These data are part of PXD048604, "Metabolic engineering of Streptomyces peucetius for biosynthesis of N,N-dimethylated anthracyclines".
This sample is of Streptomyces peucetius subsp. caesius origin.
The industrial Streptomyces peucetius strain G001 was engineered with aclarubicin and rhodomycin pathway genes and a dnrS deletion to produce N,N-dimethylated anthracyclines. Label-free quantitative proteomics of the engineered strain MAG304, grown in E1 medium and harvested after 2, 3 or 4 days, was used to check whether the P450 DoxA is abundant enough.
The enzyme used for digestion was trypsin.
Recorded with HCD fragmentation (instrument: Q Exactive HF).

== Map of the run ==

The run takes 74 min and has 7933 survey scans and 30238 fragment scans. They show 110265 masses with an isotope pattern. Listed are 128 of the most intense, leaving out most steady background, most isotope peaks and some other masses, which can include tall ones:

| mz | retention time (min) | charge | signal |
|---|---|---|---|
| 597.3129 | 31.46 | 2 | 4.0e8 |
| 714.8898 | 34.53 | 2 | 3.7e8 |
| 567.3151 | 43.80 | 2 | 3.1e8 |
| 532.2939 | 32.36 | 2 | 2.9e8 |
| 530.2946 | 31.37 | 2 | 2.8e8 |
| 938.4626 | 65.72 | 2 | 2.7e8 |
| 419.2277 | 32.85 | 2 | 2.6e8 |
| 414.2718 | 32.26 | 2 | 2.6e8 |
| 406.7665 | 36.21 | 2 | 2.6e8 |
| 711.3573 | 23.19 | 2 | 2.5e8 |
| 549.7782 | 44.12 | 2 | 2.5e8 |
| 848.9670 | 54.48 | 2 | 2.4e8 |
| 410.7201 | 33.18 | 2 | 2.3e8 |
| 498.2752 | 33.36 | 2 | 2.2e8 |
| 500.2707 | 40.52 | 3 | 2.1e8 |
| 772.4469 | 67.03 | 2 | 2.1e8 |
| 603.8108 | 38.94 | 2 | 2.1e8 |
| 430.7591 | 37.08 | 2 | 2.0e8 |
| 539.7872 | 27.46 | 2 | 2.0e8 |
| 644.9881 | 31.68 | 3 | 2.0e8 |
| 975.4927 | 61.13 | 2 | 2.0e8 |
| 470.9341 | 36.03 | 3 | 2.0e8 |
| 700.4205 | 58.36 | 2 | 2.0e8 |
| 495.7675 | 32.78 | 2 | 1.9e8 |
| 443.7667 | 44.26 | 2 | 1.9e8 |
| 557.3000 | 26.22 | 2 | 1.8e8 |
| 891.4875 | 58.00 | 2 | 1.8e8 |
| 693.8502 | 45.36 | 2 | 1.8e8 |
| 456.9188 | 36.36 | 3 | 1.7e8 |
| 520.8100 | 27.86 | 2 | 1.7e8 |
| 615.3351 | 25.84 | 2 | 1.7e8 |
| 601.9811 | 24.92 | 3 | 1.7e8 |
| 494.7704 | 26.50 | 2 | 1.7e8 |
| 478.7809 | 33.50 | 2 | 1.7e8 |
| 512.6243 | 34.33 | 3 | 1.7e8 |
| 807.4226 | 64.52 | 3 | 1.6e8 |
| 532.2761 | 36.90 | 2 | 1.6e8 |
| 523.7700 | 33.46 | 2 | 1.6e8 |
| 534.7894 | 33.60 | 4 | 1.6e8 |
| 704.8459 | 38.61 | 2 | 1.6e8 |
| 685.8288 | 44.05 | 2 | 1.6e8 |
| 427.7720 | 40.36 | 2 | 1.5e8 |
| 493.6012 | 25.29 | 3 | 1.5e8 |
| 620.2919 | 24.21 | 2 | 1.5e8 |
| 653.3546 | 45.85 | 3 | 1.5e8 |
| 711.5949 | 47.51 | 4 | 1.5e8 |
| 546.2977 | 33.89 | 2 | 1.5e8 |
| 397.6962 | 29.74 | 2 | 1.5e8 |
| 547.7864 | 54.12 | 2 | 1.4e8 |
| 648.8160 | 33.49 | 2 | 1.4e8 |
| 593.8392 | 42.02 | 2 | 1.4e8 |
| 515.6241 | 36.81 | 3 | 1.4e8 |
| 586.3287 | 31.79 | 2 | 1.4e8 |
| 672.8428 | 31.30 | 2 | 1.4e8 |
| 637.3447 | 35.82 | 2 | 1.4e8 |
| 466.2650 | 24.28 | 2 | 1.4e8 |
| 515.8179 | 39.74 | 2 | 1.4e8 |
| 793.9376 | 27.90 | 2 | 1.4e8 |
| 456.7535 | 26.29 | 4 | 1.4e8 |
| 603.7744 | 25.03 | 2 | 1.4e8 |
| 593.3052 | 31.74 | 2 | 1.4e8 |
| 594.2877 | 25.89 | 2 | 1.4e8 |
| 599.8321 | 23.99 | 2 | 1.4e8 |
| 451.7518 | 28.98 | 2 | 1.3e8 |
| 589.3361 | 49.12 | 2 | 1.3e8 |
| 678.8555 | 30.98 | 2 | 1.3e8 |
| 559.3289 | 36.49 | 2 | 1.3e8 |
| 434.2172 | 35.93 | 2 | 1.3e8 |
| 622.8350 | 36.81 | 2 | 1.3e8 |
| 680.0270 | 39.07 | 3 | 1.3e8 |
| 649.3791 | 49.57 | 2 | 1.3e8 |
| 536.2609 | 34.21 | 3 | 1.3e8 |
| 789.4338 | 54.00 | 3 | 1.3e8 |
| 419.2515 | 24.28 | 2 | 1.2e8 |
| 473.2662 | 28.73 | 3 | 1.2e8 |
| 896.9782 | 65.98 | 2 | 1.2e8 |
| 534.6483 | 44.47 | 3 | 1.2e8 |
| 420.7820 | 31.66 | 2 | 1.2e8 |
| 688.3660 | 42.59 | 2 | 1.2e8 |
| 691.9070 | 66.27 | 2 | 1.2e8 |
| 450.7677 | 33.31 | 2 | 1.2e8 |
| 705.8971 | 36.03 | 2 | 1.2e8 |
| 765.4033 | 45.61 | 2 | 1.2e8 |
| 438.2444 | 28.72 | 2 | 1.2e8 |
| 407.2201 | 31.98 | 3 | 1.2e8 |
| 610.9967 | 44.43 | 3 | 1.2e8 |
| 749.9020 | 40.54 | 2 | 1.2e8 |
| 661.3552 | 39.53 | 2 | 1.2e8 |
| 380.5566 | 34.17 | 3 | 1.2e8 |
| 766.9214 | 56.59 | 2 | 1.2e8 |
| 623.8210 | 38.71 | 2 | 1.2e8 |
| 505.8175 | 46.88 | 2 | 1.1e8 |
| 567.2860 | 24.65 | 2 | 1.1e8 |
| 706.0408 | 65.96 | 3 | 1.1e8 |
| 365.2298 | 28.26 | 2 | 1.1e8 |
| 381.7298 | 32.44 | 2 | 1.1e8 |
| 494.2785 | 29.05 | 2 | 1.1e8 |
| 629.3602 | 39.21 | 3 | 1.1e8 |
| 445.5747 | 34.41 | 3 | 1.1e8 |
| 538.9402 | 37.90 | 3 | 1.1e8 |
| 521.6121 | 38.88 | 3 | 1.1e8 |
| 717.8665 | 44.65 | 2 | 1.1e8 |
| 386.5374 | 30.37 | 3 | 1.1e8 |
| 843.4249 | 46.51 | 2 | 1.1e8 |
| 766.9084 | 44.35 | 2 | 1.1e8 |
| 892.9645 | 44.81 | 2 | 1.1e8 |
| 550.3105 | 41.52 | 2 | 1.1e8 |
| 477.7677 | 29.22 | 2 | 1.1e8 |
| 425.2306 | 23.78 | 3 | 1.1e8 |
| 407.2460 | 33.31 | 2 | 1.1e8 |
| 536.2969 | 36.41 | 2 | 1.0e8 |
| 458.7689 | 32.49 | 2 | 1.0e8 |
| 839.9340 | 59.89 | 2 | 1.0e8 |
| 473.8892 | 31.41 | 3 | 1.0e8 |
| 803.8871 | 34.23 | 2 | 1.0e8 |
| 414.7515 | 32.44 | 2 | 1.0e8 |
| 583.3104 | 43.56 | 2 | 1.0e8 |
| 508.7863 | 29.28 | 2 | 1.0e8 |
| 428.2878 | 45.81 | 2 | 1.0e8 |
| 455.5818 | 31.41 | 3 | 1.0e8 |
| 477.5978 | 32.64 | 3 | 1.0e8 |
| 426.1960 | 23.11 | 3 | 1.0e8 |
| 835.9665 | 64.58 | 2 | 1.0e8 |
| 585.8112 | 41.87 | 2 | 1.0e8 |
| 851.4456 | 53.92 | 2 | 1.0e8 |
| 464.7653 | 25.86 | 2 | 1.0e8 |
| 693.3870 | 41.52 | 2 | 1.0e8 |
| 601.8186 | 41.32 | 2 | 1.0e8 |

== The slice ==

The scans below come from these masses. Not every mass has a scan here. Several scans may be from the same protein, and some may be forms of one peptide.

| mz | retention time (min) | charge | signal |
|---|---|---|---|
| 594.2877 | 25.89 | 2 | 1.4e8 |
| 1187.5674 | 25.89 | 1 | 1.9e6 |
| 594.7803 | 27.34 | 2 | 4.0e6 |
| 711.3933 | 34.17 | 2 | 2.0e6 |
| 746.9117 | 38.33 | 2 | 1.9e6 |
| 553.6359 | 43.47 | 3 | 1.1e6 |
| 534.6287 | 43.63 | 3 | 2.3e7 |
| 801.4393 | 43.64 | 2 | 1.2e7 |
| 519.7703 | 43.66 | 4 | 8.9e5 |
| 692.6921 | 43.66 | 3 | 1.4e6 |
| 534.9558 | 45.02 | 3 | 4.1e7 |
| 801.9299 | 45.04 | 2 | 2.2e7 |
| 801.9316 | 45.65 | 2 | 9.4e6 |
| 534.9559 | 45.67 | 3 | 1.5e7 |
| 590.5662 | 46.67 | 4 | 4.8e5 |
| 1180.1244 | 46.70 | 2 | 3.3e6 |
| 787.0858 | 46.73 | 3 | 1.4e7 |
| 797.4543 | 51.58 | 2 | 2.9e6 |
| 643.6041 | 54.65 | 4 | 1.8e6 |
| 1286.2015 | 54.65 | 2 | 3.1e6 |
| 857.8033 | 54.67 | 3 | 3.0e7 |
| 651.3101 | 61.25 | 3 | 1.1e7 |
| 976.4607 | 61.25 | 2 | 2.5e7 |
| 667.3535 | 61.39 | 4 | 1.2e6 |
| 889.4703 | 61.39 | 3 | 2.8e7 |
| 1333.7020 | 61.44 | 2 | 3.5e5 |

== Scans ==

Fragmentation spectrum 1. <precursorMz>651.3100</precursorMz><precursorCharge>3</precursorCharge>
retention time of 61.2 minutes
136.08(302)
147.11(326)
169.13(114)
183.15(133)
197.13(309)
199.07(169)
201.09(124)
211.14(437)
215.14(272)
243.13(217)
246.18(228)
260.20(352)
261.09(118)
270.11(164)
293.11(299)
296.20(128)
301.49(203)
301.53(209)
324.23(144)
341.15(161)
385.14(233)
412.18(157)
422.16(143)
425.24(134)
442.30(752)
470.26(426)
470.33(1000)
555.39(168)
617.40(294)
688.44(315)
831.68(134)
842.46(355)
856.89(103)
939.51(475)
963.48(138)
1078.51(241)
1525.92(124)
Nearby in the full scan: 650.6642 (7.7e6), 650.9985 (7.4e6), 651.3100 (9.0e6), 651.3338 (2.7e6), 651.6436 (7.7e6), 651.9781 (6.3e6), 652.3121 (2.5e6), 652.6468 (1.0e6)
Suggested sequence: AAEGTAMELDDC[Carbamidomethyl]AFPLLK (confidence 0.90)
Fragment assignments: y1 at 147.11, y2 at 260.20, int. PLL at 324.23, b5-H2O at 412.18, y4 at 470.33, y5 at 617.40, y6 at 688.44, y9 at 1078.51
Probable second peptide in the scan: ELLSEYEFPGDDLPVVK/3 at m/z 650.66, with b2 at 243.13, y2 at 246.18, y4 at 442.30, y5 at 555.39, y8 at 842.46, y9 at 939.51

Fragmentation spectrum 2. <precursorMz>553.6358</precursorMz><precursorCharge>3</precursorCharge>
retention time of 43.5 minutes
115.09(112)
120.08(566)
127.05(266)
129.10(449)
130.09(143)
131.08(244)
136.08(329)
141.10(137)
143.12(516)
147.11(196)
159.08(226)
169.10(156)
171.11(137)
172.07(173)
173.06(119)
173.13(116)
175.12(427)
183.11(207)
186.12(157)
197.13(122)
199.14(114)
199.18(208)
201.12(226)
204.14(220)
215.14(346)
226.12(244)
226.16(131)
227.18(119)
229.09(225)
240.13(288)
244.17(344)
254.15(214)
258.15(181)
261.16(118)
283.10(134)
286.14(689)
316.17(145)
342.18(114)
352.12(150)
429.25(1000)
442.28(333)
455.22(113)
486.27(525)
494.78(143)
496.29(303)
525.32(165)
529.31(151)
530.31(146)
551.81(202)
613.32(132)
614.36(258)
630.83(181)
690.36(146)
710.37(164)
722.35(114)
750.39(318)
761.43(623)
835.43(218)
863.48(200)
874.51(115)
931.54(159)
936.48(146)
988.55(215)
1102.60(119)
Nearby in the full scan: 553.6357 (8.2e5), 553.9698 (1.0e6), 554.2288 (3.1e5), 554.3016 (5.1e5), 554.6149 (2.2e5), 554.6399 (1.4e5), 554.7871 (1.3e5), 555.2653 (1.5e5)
Suggested sequence: GDLLSANGGIFK[Carbamidomethyl]PQGK (confidence 0.70); or other (confidence 0.30)
Fragment assignments: imm. F at 120.08, y1-H2O at 129.10, y1-NH3 at 130.09, y1 at 147.11, b2 at 173.06, y2-H2O at 186.12, y2 at 204.14, int. NGG at 229.09, a3 at 258.15, b3 at 286.14, int. NGGI at 342.18, y4 at 429.25, y9-NH3++ at 486.27, y9++ at 494.78, y14+++ at 496.29, y10++ at 551.81, y5 at 614.36, y12++ at 630.83, y6 at 761.43, y7 at 874.51, y8 at 931.54, y9 at 988.55, y10 at 1102.60

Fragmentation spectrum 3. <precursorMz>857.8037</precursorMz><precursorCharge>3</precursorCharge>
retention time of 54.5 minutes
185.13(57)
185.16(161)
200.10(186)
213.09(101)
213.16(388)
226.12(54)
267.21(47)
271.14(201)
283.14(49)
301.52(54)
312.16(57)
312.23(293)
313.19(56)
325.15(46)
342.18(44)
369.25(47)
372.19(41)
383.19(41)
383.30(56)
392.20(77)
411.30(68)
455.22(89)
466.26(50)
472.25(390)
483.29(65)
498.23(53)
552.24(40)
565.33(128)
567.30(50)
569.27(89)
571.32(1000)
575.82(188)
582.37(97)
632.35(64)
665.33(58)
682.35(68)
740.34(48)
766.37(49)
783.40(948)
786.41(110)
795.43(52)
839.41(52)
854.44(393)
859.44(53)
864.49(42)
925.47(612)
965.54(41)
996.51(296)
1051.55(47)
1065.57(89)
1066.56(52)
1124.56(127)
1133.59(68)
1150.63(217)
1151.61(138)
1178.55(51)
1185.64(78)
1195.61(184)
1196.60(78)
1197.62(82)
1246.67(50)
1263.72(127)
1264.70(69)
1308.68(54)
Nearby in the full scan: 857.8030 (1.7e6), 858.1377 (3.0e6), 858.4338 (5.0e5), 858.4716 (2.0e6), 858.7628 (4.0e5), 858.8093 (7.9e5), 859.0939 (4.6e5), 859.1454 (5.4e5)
Suggested sequence: VLVVGNPANTNALIAQAAAPDVPAER (confidence 0.99)
Fragment assignments: int. AL at 185.13, a2 at 185.16, int. AQ at 200.10, int. PD at 213.09, b2 at 213.16, int. VGN at 271.14, int. NPA at 283.14, int. PDV at 312.16, b3 at 312.23, int. IAQ at 313.19, int. AQAA at 342.18, int. LVVG at 369.25, int. APDV at 383.19, a4 at 383.30, y7++ at 392.20, b4 at 411.30, y4-NH3 at 455.22, y4 at 472.25, int. PANTN at 498.23, b6-NH3 at 565.33, int. PANTNA at 569.27, y5 at 571.32, b6 at 582.37, y7-NH3 at 766.37, y7 at 783.40, y8 at 854.44, b9 at 864.49, y9 at 925.47, b10 at 965.54, y10 at 996.51, y11 at 1124.56, b12-NH3 at 1133.59, b12 at 1150.63, y12 at 1195.61, y13 at 1308.68

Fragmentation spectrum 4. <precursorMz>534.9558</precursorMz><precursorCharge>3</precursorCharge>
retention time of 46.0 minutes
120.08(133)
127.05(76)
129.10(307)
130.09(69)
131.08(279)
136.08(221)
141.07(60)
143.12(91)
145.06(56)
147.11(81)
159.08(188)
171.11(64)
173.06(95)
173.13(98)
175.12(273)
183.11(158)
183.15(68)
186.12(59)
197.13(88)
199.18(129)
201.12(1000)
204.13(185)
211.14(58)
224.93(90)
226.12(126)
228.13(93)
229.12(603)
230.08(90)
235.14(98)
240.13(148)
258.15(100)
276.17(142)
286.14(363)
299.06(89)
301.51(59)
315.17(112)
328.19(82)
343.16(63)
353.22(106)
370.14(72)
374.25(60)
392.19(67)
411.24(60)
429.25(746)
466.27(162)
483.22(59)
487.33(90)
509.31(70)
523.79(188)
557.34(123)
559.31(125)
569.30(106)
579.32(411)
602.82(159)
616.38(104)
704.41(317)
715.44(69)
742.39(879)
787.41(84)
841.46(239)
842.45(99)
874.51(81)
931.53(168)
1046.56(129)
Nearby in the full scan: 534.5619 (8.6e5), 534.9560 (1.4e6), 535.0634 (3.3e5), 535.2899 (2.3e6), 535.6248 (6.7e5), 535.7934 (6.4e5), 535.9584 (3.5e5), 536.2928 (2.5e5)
Suggested sequence: GDLLSAN[Deamidated]GGIFKPQGK (confidence 0.99)
Fragment assignments: imm. F at 120.08, y1-H2O at 129.10, y1-NH3 at 130.09, a2 at 145.06, y1 at 147.11, b2 at 173.06, y2-H2O at 186.12, y2 at 204.13, int. GGI at 228.13, int. N[Deamidated]GG at 230.08, a3 at 258.15, b3 at 286.14, y3-NH3 at 315.17, int. N[Deamidated]GGI at 343.16, y4-H2O at 411.24, y4 at 429.25, y9++ at 466.27, y10++ at 523.79, y5 at 557.34, y11++ at 559.31, y12++ at 602.82, y6 at 704.41, y8 at 874.51, y9 at 931.53, y10 at 1046.56

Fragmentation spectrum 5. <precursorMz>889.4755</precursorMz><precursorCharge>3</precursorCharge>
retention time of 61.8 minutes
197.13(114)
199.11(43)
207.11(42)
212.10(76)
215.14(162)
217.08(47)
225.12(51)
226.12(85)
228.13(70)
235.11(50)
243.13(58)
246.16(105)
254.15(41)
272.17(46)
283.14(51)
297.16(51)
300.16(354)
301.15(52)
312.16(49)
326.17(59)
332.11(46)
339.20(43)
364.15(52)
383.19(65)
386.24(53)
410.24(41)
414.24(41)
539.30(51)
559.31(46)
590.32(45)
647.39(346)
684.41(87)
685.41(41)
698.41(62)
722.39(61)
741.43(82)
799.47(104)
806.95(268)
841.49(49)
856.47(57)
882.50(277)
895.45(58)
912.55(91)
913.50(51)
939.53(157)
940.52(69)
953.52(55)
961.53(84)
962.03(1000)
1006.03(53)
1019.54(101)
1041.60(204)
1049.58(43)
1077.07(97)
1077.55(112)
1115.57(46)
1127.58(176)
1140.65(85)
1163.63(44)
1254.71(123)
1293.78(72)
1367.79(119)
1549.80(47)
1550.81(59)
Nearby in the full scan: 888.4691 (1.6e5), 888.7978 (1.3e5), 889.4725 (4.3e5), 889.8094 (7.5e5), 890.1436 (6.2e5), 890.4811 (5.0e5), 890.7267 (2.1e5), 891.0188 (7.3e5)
Suggested sequence: GIEITDDPNVGFDGANVALLVGARPR (confidence 0.90)
Fragment assignments: int. IT-H2O at 197.13, int. PN at 212.10, int. IT at 215.14, int. TD at 217.08, int. IE-H2O at 225.12, int. VGA at 228.13, int. IE at 243.13, y2 at 272.17, b3 at 300.16, int. TDD at 332.11, y5-NH3 at 539.30, y13++ at 647.39, y16++ at 806.95, y17++ at 856.47, y18++ at 913.50, y19-NH3++ at 953.52, y19++ at 962.03, y20++ at 1019.54, y21++ at 1077.07, y22++ at 1127.58, y13 at 1293.78

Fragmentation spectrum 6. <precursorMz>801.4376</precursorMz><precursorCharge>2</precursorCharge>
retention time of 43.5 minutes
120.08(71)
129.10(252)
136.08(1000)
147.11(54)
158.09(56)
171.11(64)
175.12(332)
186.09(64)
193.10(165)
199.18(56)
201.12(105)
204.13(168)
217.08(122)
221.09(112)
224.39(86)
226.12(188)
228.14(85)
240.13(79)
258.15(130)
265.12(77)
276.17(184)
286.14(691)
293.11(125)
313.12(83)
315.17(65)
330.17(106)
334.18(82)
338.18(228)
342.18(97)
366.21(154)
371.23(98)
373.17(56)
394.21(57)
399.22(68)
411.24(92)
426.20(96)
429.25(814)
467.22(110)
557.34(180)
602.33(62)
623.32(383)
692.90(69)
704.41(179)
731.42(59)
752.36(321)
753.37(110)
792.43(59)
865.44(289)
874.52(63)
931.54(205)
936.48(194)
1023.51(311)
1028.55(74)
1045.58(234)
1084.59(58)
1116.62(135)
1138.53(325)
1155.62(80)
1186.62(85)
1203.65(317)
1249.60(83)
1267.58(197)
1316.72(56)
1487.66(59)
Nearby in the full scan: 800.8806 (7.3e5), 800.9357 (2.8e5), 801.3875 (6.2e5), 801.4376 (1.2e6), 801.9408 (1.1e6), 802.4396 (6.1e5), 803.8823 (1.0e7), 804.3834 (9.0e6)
Compared with scan 4, this peptide measures about 0.98 Da lighter. The peaks in common include scan 4's b3, y1, y2, y4, y5, y6, y8 and y9. Moved by the same mass, divided by the ion's charge: that scan's y10 to 1045.58, y12++ to 602.33.
Suggested sequence: GDLLSANGGIFKPQGK (confidence 0.99)
Fragment assignments: imm. F at 120.08, y1-H2O at 129.10, y1 at 147.11, y2 at 204.13, int. GGI at 228.14, a3 at 258.15, b3 at 286.14, y3-NH3 at 315.17, int. NGGI at 342.18, a4 at 371.23, b4 at 399.22, y4-H2O at 411.24, y4 at 429.25, y5 at 557.34, y12++ at 602.33, y6 at 704.41, precursor-H2O++ at 792.43, y8 at 874.52, y9 at 931.54, y10-NH3 at 1028.55, y10 at 1045.58, y11 at 1116.62, b12-H2O at 1155.62, y12-NH3 at 1186.62, y12 at 1203.65, y13 at 1316.72
Probable second peptide in the scan: LGYEDSALEGVEYR/2 at m/z 800.88, with b2 at 171.11, y1 at 175.12, b3 at 334.18, y2 at 338.18, y3 at 467.22, y5 at 623.32, y6 at 752.36, y7 at 865.44, y8 at 936.48, y9 at 1023.51, y10 at 1138.53, y11 at 1267.58, y13 at 1487.66

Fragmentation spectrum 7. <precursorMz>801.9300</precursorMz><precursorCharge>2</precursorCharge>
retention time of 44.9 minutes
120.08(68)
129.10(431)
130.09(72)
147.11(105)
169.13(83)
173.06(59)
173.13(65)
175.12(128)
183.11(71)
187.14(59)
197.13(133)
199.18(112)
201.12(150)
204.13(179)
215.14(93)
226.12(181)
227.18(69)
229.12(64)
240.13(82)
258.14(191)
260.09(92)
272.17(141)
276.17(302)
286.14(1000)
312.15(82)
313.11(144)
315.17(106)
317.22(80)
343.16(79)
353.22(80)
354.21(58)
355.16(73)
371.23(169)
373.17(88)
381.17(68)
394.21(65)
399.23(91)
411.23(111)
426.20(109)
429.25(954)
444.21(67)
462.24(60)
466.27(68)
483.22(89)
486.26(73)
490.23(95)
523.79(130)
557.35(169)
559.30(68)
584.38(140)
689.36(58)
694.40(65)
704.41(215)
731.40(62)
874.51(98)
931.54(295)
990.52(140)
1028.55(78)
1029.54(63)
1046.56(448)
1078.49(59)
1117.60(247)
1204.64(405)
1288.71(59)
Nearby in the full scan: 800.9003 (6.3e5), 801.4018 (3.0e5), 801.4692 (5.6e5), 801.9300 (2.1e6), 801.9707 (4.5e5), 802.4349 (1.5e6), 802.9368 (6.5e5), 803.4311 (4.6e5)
The same neutral mass as scan 4, at another charge. Recurring here: that scan's y4, y6, y8, y9, y9++, y10, y10++ and y11++.
Suggested sequence: GDLLSAN[Deamidated]GGIFKPQGK (confidence 0.99)
Fragment assignments: imm. F at 120.08, y1-H2O at 129.10, y1-NH3 at 130.09, y1 at 147.11, b2 at 173.06, int. LS-CO at 173.13, int. LS-H2O at 183.11, int. LL-CO at 199.18, int. LS at 201.12, y2 at 204.13, int. PQ at 226.12, int. LL at 227.18, int. DL at 229.12, a3 at 258.14, int. FK at 276.17, b3 at 286.14, y3-NH3 at 315.17, a4 at 371.23, b4 at 399.23, y4-H2O at 411.23, y4 at 429.25, y9++ at 466.27, b5 at 486.26, y10++ at 523.79, y11++ at 559.30, y6 at 704.41, y8 at 874.51, y9 at 931.54, y10-NH3 at 1029.54, y10 at 1046.56, y11 at 1117.60, y12 at 1204.64

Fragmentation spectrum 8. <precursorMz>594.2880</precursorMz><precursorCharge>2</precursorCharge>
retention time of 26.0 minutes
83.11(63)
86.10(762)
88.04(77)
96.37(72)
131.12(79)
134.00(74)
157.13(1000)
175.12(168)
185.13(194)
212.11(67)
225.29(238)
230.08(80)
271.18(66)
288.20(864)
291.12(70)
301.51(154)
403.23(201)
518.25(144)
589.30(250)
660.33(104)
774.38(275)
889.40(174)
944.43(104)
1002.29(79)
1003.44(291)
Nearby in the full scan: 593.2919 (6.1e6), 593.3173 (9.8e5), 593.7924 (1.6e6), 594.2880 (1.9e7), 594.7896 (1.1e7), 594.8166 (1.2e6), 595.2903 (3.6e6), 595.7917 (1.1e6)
Suggested sequence: AINDNAADDIR (confidence 0.99)
Fragment assignments: imm. L/I at 86.10, imm. D at 88.04, a2 at 157.13, y1 at 175.12, b2 at 185.13, int. ND at 230.08, a3 at 271.18, y2 at 288.20, y3 at 403.23, y4 at 518.25, y5 at 589.30, y6 at 660.33, y7 at 774.38, y8 at 889.40, y9 at 1003.44

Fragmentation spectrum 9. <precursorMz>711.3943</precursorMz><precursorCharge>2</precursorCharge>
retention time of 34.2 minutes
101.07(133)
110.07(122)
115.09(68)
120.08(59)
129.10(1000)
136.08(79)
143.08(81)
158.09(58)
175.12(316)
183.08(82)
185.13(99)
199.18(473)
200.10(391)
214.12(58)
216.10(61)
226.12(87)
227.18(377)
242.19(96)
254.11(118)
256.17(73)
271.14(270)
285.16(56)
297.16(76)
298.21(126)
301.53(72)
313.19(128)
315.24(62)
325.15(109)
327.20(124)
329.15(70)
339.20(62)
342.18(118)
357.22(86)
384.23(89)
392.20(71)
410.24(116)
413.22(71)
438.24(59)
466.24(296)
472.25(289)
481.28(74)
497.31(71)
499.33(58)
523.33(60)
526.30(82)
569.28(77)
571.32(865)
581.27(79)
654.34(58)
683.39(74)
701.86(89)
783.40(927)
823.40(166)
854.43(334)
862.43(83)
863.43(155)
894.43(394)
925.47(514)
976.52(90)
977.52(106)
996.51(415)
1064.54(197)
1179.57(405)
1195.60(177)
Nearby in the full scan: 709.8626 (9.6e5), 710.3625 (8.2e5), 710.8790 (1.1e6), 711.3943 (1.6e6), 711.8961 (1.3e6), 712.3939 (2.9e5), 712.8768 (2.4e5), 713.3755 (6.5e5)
Compared with scan 3, this peptide measures about 1149.62 Da lighter. Shared peaks include scan 3's y4, y5, y7, y7++, y8, y9, y10 and y12.
Suggested sequence: LIAQAAAPDVPAER (confidence 0.99)
Fragment assignments: imm. Q at 101.07, int. AA-CO at 115.09, int. AA at 143.08, y1-NH3 at 158.09, y1 at 175.12, int. IA at 185.13, a2 at 199.18, int. AQ at 200.10, int. AAA at 214.12, b2 at 227.18, int. AQA at 271.14, b3 at 298.21, int. IAQ at 313.19, int. AQAA at 342.18, int. IAQA at 384.23, y7++ at 392.20, y4 at 472.25, b5 at 497.31, y5 at 571.32, y7 at 783.40, y8 at 854.43, y9 at 925.47, y10 at 996.51, y12 at 1195.60

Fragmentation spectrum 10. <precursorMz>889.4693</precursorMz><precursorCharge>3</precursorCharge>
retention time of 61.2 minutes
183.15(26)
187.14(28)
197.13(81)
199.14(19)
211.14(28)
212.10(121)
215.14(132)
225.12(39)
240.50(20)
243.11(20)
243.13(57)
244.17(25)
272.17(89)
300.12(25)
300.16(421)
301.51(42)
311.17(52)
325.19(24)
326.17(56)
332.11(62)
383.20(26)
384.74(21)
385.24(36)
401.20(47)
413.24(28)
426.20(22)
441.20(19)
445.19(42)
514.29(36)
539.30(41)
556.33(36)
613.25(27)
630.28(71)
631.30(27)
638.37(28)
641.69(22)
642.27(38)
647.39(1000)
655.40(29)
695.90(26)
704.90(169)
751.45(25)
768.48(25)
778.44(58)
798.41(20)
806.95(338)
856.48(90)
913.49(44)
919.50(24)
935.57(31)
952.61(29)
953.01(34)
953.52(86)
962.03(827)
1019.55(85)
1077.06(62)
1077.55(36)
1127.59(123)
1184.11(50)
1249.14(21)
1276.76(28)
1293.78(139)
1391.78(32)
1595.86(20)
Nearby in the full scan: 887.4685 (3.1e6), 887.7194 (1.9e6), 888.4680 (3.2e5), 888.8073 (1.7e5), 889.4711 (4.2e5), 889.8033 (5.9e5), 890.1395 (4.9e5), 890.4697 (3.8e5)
The same precursor as scan 5. The peaks in common include that scan's y13++, y16++, y17++, y18++, y19++, y20++, y21++ and y22++.
Suggested sequence: GIEITDDPNVGFDGANVALLVGARPR (confidence 0.99)
Fragment assignments: int. IT-CO at 187.14, int. IT-H2O at 197.13, int. PN at 212.10, int. IT at 215.14, int. IE-H2O at 225.12, int. GAN at 243.11, int. IE at 243.13, y2 at 272.17, b3 at 300.16, int. PNV at 311.17, int. TDD at 332.11, y7++ at 384.74, a4 at 385.24, b4 at 413.24, int. DPNV at 426.20, int. ITDD at 445.19, b5 at 514.29, y5-NH3 at 539.30, y5 at 556.33, int. PNVGFD at 630.28, y6-NH3 at 638.37, y13++ at 647.39, y6 at 655.40, y14-H2O++ at 695.90, y14++ at 704.90, y7-NH3 at 751.45, y7 at 768.48, y15++ at 778.44, y16++ at 806.95, y17++ at 856.48, y18++ at 913.49, y9-NH3 at 935.57, y9 at 952.61, y19-NH3++ at 953.52, y19++ at 962.03, y20++ at 1019.55, y21++ at 1077.06, y22++ at 1127.59, y23++ at 1184.11, y13-NH3 at 1276.76, y13 at 1293.78, y14-NH3 at 1391.78, y16-NH3 at 1595.86

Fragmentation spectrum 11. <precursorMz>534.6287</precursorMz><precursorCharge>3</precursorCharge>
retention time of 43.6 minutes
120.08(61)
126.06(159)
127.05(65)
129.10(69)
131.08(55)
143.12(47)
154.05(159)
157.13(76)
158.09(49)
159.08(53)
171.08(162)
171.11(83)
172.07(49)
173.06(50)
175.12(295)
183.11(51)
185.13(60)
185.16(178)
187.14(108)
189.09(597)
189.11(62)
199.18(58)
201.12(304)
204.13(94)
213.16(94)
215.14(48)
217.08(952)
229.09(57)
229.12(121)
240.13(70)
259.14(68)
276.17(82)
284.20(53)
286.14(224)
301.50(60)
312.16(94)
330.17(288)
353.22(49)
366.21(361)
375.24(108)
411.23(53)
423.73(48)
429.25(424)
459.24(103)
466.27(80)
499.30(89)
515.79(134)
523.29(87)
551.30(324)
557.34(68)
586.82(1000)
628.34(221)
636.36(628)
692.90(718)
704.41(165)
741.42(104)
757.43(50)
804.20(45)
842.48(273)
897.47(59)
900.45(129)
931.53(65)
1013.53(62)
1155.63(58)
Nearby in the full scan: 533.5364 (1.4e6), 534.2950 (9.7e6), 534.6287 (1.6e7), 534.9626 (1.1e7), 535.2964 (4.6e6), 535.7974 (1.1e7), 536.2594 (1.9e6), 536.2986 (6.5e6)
Same neutral mass as scan 6, at another charge and at about the same time. Recurring here: scan 6's b3, y2, y4, y5 and y6.
Suggested sequence: GDLLSANGGIFKPQGK (confidence 0.90); or SELVAALADRAEVTR picked at isotope +1 (confidence 0.05)
More than one peptide fits the precursor and some of the fragments.
Fragment assignments, assuming the first: imm. F at 120.08, y1-H2O at 129.10, b2 at 173.06, y2 at 204.13, b3 at 286.14, y4-H2O at 411.23, y4 at 429.25, y9++ at 466.27, y10++ at 523.29, y5 at 557.34, y6 at 704.41

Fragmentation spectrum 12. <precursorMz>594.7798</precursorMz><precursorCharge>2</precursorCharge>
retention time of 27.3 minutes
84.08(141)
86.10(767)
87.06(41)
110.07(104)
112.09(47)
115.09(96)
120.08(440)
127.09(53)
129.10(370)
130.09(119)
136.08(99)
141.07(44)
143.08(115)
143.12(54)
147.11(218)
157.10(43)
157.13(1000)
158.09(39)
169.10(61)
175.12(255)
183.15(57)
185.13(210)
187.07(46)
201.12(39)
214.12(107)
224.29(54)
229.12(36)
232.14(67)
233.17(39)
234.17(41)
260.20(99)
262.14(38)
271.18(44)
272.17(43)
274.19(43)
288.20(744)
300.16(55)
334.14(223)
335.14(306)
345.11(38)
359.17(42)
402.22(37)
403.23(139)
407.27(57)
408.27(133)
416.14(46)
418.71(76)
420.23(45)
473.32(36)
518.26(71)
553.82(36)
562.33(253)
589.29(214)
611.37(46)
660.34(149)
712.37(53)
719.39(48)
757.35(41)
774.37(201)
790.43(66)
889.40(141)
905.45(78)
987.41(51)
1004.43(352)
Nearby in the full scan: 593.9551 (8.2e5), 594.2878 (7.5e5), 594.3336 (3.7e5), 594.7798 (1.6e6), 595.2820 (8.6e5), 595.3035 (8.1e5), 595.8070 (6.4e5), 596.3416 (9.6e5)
Compared with scan 8, the neutral mass is about 0.98 Da heavier. Shared peaks include scan 8's y1, y2, y3, y4, y5, y6, y7 and y8. Moved by the same mass: that scan's y9 to 1004.43.
Suggested sequence: AIN[Deamidated]DNAADDIR (confidence 0.99)
Fragment assignments: imm. L/I at 86.10, imm. N at 87.06, imm. R-NH3 at 112.09, int. AA-CO at 115.09, int. AA at 143.08, a2 at 157.13, y1-NH3 at 158.09, y1 at 175.12, b2 at 185.13, int. AD at 187.07, int. IN[Deamidated]-CO at 201.12, int. IN[Deamidated] at 229.12, y2-NH3 at 271.18, y2 at 288.20, b3 at 300.16, int. N[Deamidated]DN at 345.11, y3 at 403.23, int. N[Deamidated]DNA at 416.14, y4 at 518.26, y5 at 589.29, y6 at 660.34, y7-NH3 at 757.35, y7 at 774.37, y8 at 889.40, y9-NH3 at 987.41, y9 at 1004.43

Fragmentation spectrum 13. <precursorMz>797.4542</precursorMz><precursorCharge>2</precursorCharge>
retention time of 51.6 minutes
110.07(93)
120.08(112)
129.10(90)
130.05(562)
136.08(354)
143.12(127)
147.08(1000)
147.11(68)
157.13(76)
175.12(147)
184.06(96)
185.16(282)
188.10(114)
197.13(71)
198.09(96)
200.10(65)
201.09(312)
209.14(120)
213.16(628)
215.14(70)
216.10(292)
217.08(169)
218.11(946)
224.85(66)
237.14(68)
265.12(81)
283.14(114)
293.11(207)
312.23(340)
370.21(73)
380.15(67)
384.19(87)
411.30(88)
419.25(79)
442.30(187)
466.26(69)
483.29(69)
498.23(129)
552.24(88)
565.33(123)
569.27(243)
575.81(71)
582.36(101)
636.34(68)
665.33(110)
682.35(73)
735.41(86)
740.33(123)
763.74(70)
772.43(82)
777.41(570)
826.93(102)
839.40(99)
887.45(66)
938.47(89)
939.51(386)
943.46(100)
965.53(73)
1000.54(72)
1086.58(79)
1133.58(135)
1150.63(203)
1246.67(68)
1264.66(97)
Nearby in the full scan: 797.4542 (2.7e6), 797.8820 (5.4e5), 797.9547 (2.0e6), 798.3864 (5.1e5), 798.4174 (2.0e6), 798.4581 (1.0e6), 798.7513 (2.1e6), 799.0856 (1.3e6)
Compared with scan 3, this peptide measures about 977.50 Da lighter. Shared peaks include that scan's b2, b3, b4, b6, b10 and b12. Moved by the same mass: that scan's y12 to 218.11 (y2 here).
Suggested sequence: VLVVGNPANTNALIAQ (confidence 0.99)
Fragment assignments: y1-NH3 at 130.05, y1 at 147.08, a2 at 185.16, int. NT-CO at 188.10, int. NT-H2O at 198.09, y2-H2O at 200.10, y2-NH3 at 201.09, b2 at 213.16, int. NT at 216.10, y2 at 218.11, int. NPA at 283.14, b3 at 312.23, int. VVGN at 370.21, int. PANT at 384.19, b4 at 411.30, b6-NH3 at 565.33, int. PANTNA at 569.27, b6 at 582.36, b10 at 965.53, b12-NH3 at 1133.58, b12 at 1150.63, b13-NH3 at 1246.67, y13-H2O at 1264.66

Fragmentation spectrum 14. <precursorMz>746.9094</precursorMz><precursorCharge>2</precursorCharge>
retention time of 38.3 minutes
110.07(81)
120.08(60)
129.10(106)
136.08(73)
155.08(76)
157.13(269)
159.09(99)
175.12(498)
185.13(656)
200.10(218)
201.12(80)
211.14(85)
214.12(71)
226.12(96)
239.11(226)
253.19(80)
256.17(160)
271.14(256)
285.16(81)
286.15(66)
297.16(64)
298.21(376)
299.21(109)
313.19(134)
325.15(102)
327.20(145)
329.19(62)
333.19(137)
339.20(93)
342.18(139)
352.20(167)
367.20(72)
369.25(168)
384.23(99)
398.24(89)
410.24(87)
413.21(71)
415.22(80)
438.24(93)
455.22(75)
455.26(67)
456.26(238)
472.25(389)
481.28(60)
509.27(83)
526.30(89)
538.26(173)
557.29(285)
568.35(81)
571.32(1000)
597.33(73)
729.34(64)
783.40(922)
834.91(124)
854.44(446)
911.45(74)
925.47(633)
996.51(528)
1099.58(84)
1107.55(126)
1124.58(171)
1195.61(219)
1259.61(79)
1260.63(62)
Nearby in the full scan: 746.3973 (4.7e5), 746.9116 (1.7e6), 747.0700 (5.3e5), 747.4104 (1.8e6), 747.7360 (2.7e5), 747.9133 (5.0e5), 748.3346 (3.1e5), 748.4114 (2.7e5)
Compared with scan 9, this peptide measures about 71.03 Da heavier. Shared peaks include scan 9's y1, y4, y5, y7, y8, y9, y10 and y12. Shifted by that mass: that scan's b2 to 298.21 (b3 here), b3 to 369.25 (b4 here), b5 to 568.35 (b6 here).
Suggested sequence: ALIAQAAAPDVPAER (confidence 0.99)
Fragment assignments: a2 at 157.13, y1 at 175.12, b2 at 185.13, int. AQ at 200.10, int. AAA at 214.12, int. AQA at 271.14, y2-H2O at 286.15, b3 at 298.21, int. IAQ at 313.19, int. AQAA at 342.18, b4 at 369.25, int. IAQA at 384.23, y4-NH3 at 455.22, y4 at 472.25, b6 at 568.35, y5 at 571.32, y7 at 783.40, y8 at 854.44, y9 at 925.47, y10 at 996.51, y11-NH3 at 1107.55, y11 at 1124.58, y12 at 1195.61

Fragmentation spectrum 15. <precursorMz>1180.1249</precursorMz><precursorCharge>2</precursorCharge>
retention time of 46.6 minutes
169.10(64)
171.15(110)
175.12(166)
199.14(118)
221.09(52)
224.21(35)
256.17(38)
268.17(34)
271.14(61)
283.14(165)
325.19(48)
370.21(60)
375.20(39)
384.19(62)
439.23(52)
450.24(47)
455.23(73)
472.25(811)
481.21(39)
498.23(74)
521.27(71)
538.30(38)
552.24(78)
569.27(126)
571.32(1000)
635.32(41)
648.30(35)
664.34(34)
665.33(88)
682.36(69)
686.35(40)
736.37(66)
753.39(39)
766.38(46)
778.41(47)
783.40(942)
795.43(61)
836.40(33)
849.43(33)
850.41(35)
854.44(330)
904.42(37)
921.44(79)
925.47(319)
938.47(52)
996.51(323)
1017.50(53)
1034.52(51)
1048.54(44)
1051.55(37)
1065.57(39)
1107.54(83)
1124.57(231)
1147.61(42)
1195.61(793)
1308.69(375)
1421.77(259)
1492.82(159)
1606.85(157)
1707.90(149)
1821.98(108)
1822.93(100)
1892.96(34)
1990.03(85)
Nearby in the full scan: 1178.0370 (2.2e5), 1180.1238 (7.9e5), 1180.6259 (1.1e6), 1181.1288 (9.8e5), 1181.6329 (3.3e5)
Against scan 3, this peptide measures about 212.15 Da lighter. Recurring here: that scan's y5, y7, y8, y9, y10, y11, y12 and y13. Shifted by that mass: scan 3's b4 to 199.14 (b2 here), b6 to 370.21 (b4 here), b10 to 753.39 (b8 here), b12 to 938.47 (b10 here).
Suggested sequence: VVGNPANTNALIAQAAAPDVPAER (confidence 0.99)
Fragment assignments: int. PA at 169.10, a2 at 171.15, y1 at 175.12, b2 at 199.14, b3 at 256.17, int. VPA at 268.17, int. VGN at 271.14, int. NPA at 283.14, b4 at 370.21, y3 at 375.20, int. PANT at 384.19, b5-NH3 at 450.24, y4-NH3 at 455.23, y4 at 472.25, int. PANTN at 498.23, b6-NH3 at 521.27, b6 at 538.30, int. PANTNA at 569.27, y5 at 571.32, b7-NH3 at 635.32, y6 at 686.35, b8-NH3 at 736.37, b8 at 753.39, y7-NH3 at 766.38, y7 at 783.40, b9-NH3 at 850.41, y8 at 854.44, b10-NH3 at 921.44, y9 at 925.47, b10 at 938.47, y10 at 996.51, b11-NH3 at 1034.52, b11 at 1051.55, y11-NH3 at 1107.54, y11 at 1124.57, b12-NH3 at 1147.61, y12 at 1195.61, y13 at 1308.69, y14 at 1421.77, y15 at 1492.82, y16 at 1606.85, y17 at 1707.90, y20 at 1990.03

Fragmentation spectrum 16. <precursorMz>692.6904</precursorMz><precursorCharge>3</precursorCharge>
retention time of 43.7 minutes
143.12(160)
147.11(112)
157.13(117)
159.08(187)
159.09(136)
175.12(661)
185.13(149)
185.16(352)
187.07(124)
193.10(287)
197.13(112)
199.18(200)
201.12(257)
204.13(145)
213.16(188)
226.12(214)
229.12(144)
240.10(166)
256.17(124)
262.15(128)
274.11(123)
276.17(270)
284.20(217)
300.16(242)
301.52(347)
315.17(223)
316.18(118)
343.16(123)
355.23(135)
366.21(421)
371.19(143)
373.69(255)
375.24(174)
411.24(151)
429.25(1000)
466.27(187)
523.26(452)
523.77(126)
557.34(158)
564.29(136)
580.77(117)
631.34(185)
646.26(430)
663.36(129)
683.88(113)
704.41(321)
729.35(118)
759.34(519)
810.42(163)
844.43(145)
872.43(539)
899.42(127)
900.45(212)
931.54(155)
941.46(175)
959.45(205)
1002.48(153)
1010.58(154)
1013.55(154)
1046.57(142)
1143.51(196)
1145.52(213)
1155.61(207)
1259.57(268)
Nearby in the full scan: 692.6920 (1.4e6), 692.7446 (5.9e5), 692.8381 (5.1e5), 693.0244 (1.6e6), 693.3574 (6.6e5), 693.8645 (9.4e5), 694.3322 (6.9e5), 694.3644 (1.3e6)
Relative to scan 4, the neutral mass is about 473.20 Da heavier. Shared peaks include that scan's y1, y2, y4, y5, y6, y9, y9++ and y10. Shifted by that mass: that scan's b2 to 646.26 (b6 here), b3 to 759.34 (b7 here).
Suggested sequence: GMERGDLLSAN[Deamidated]GGIFKPQGK (confidence 0.99)
Fragment assignments: y1 at 147.11, y2 at 204.13, y3-NH3 at 315.17, int. N[Deamidated]GGI at 343.16, y4-H2O at 411.24, y4 at 429.25, y9++ at 466.27, y5 at 557.34, b6 at 646.26, y6 at 704.41, b7 at 759.34, b8 at 872.43, y9 at 931.54, b9-H2O at 941.46, b9 at 959.45, y10 at 1046.57, b11 at 1145.52, b13 at 1259.57

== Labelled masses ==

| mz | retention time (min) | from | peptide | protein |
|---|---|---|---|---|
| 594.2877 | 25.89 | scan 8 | AINDNAADDIR | mdh |
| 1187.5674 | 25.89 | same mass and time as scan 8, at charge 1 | AINDNAADDIR | mdh |
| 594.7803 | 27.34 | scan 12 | AIN[Deamidated]DNAADDIR | mdh |
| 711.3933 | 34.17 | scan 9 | LIAQAAAPDVPAER | mdh |
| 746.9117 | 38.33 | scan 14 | ALIAQAAAPDVPAER | mdh |
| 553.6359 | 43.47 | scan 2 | GDLLSANGGIFK[Carbamidomethyl]PQGK (uncertain) | mdh, if the peptide is right |
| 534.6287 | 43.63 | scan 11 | GDLLSANGGIFKPQGK | mdh |
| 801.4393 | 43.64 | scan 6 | GDLLSANGGIFKPQGK | mdh |
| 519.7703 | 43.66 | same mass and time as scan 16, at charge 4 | GMERGDLLSAN[Deamidated]GGIFKPQGK | mdh |
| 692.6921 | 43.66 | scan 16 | GMERGDLLSAN[Deamidated]GGIFKPQGK | mdh |
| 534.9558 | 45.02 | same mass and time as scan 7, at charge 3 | GDLLSAN[Deamidated]GGIFKPQGK | mdh |
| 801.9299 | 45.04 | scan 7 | GDLLSAN[Deamidated]GGIFKPQGK | mdh |
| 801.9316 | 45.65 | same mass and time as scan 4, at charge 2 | GDLLSAN[Deamidated]GGIFKPQGK | mdh |
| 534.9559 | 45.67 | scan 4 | GDLLSAN[Deamidated]GGIFKPQGK | mdh |
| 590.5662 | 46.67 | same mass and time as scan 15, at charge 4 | VVGNPANTNALIAQAAAPDVPAER | mdh |
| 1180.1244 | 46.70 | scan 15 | VVGNPANTNALIAQAAAPDVPAER | mdh |
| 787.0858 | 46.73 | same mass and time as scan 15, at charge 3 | VVGNPANTNALIAQAAAPDVPAER | mdh |
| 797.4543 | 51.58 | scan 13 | VLVVGNPANTNALIAQ | mdh |
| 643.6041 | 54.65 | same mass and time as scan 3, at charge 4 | VLVVGNPANTNALIAQAAAPDVPAER | mdh |
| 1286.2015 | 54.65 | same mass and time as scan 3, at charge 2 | VLVVGNPANTNALIAQAAAPDVPAER | mdh |
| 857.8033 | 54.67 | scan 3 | VLVVGNPANTNALIAQAAAPDVPAER | mdh |
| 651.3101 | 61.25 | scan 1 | AAEGTAMELDDC[Carbamidomethyl]AFPLLK | mdh |
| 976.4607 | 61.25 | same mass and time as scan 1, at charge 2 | AAEGTAMELDDC[Carbamidomethyl]AFPLLK | mdh |
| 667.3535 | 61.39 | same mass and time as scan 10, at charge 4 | GIEITDDPNVGFDGANVALLVGARPR | mdh |
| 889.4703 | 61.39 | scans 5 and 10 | GIEITDDPNVGFDGANVALLVGARPR | mdh |
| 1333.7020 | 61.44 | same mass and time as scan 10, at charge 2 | GIEITDDPNVGFDGANVALLVGARPR | mdh |

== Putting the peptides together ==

- Scans 1, 3, 4, 5, 6, 7, 8, 9, 10, 11, 12, 13, 14, 15 and 16: 10 peptides of Malate dehydrogenase (mdh, A0ABY6IAB7). These scans cover residues 50-93 and 96-152 of its 329 residues. Scan 2 may belong here too.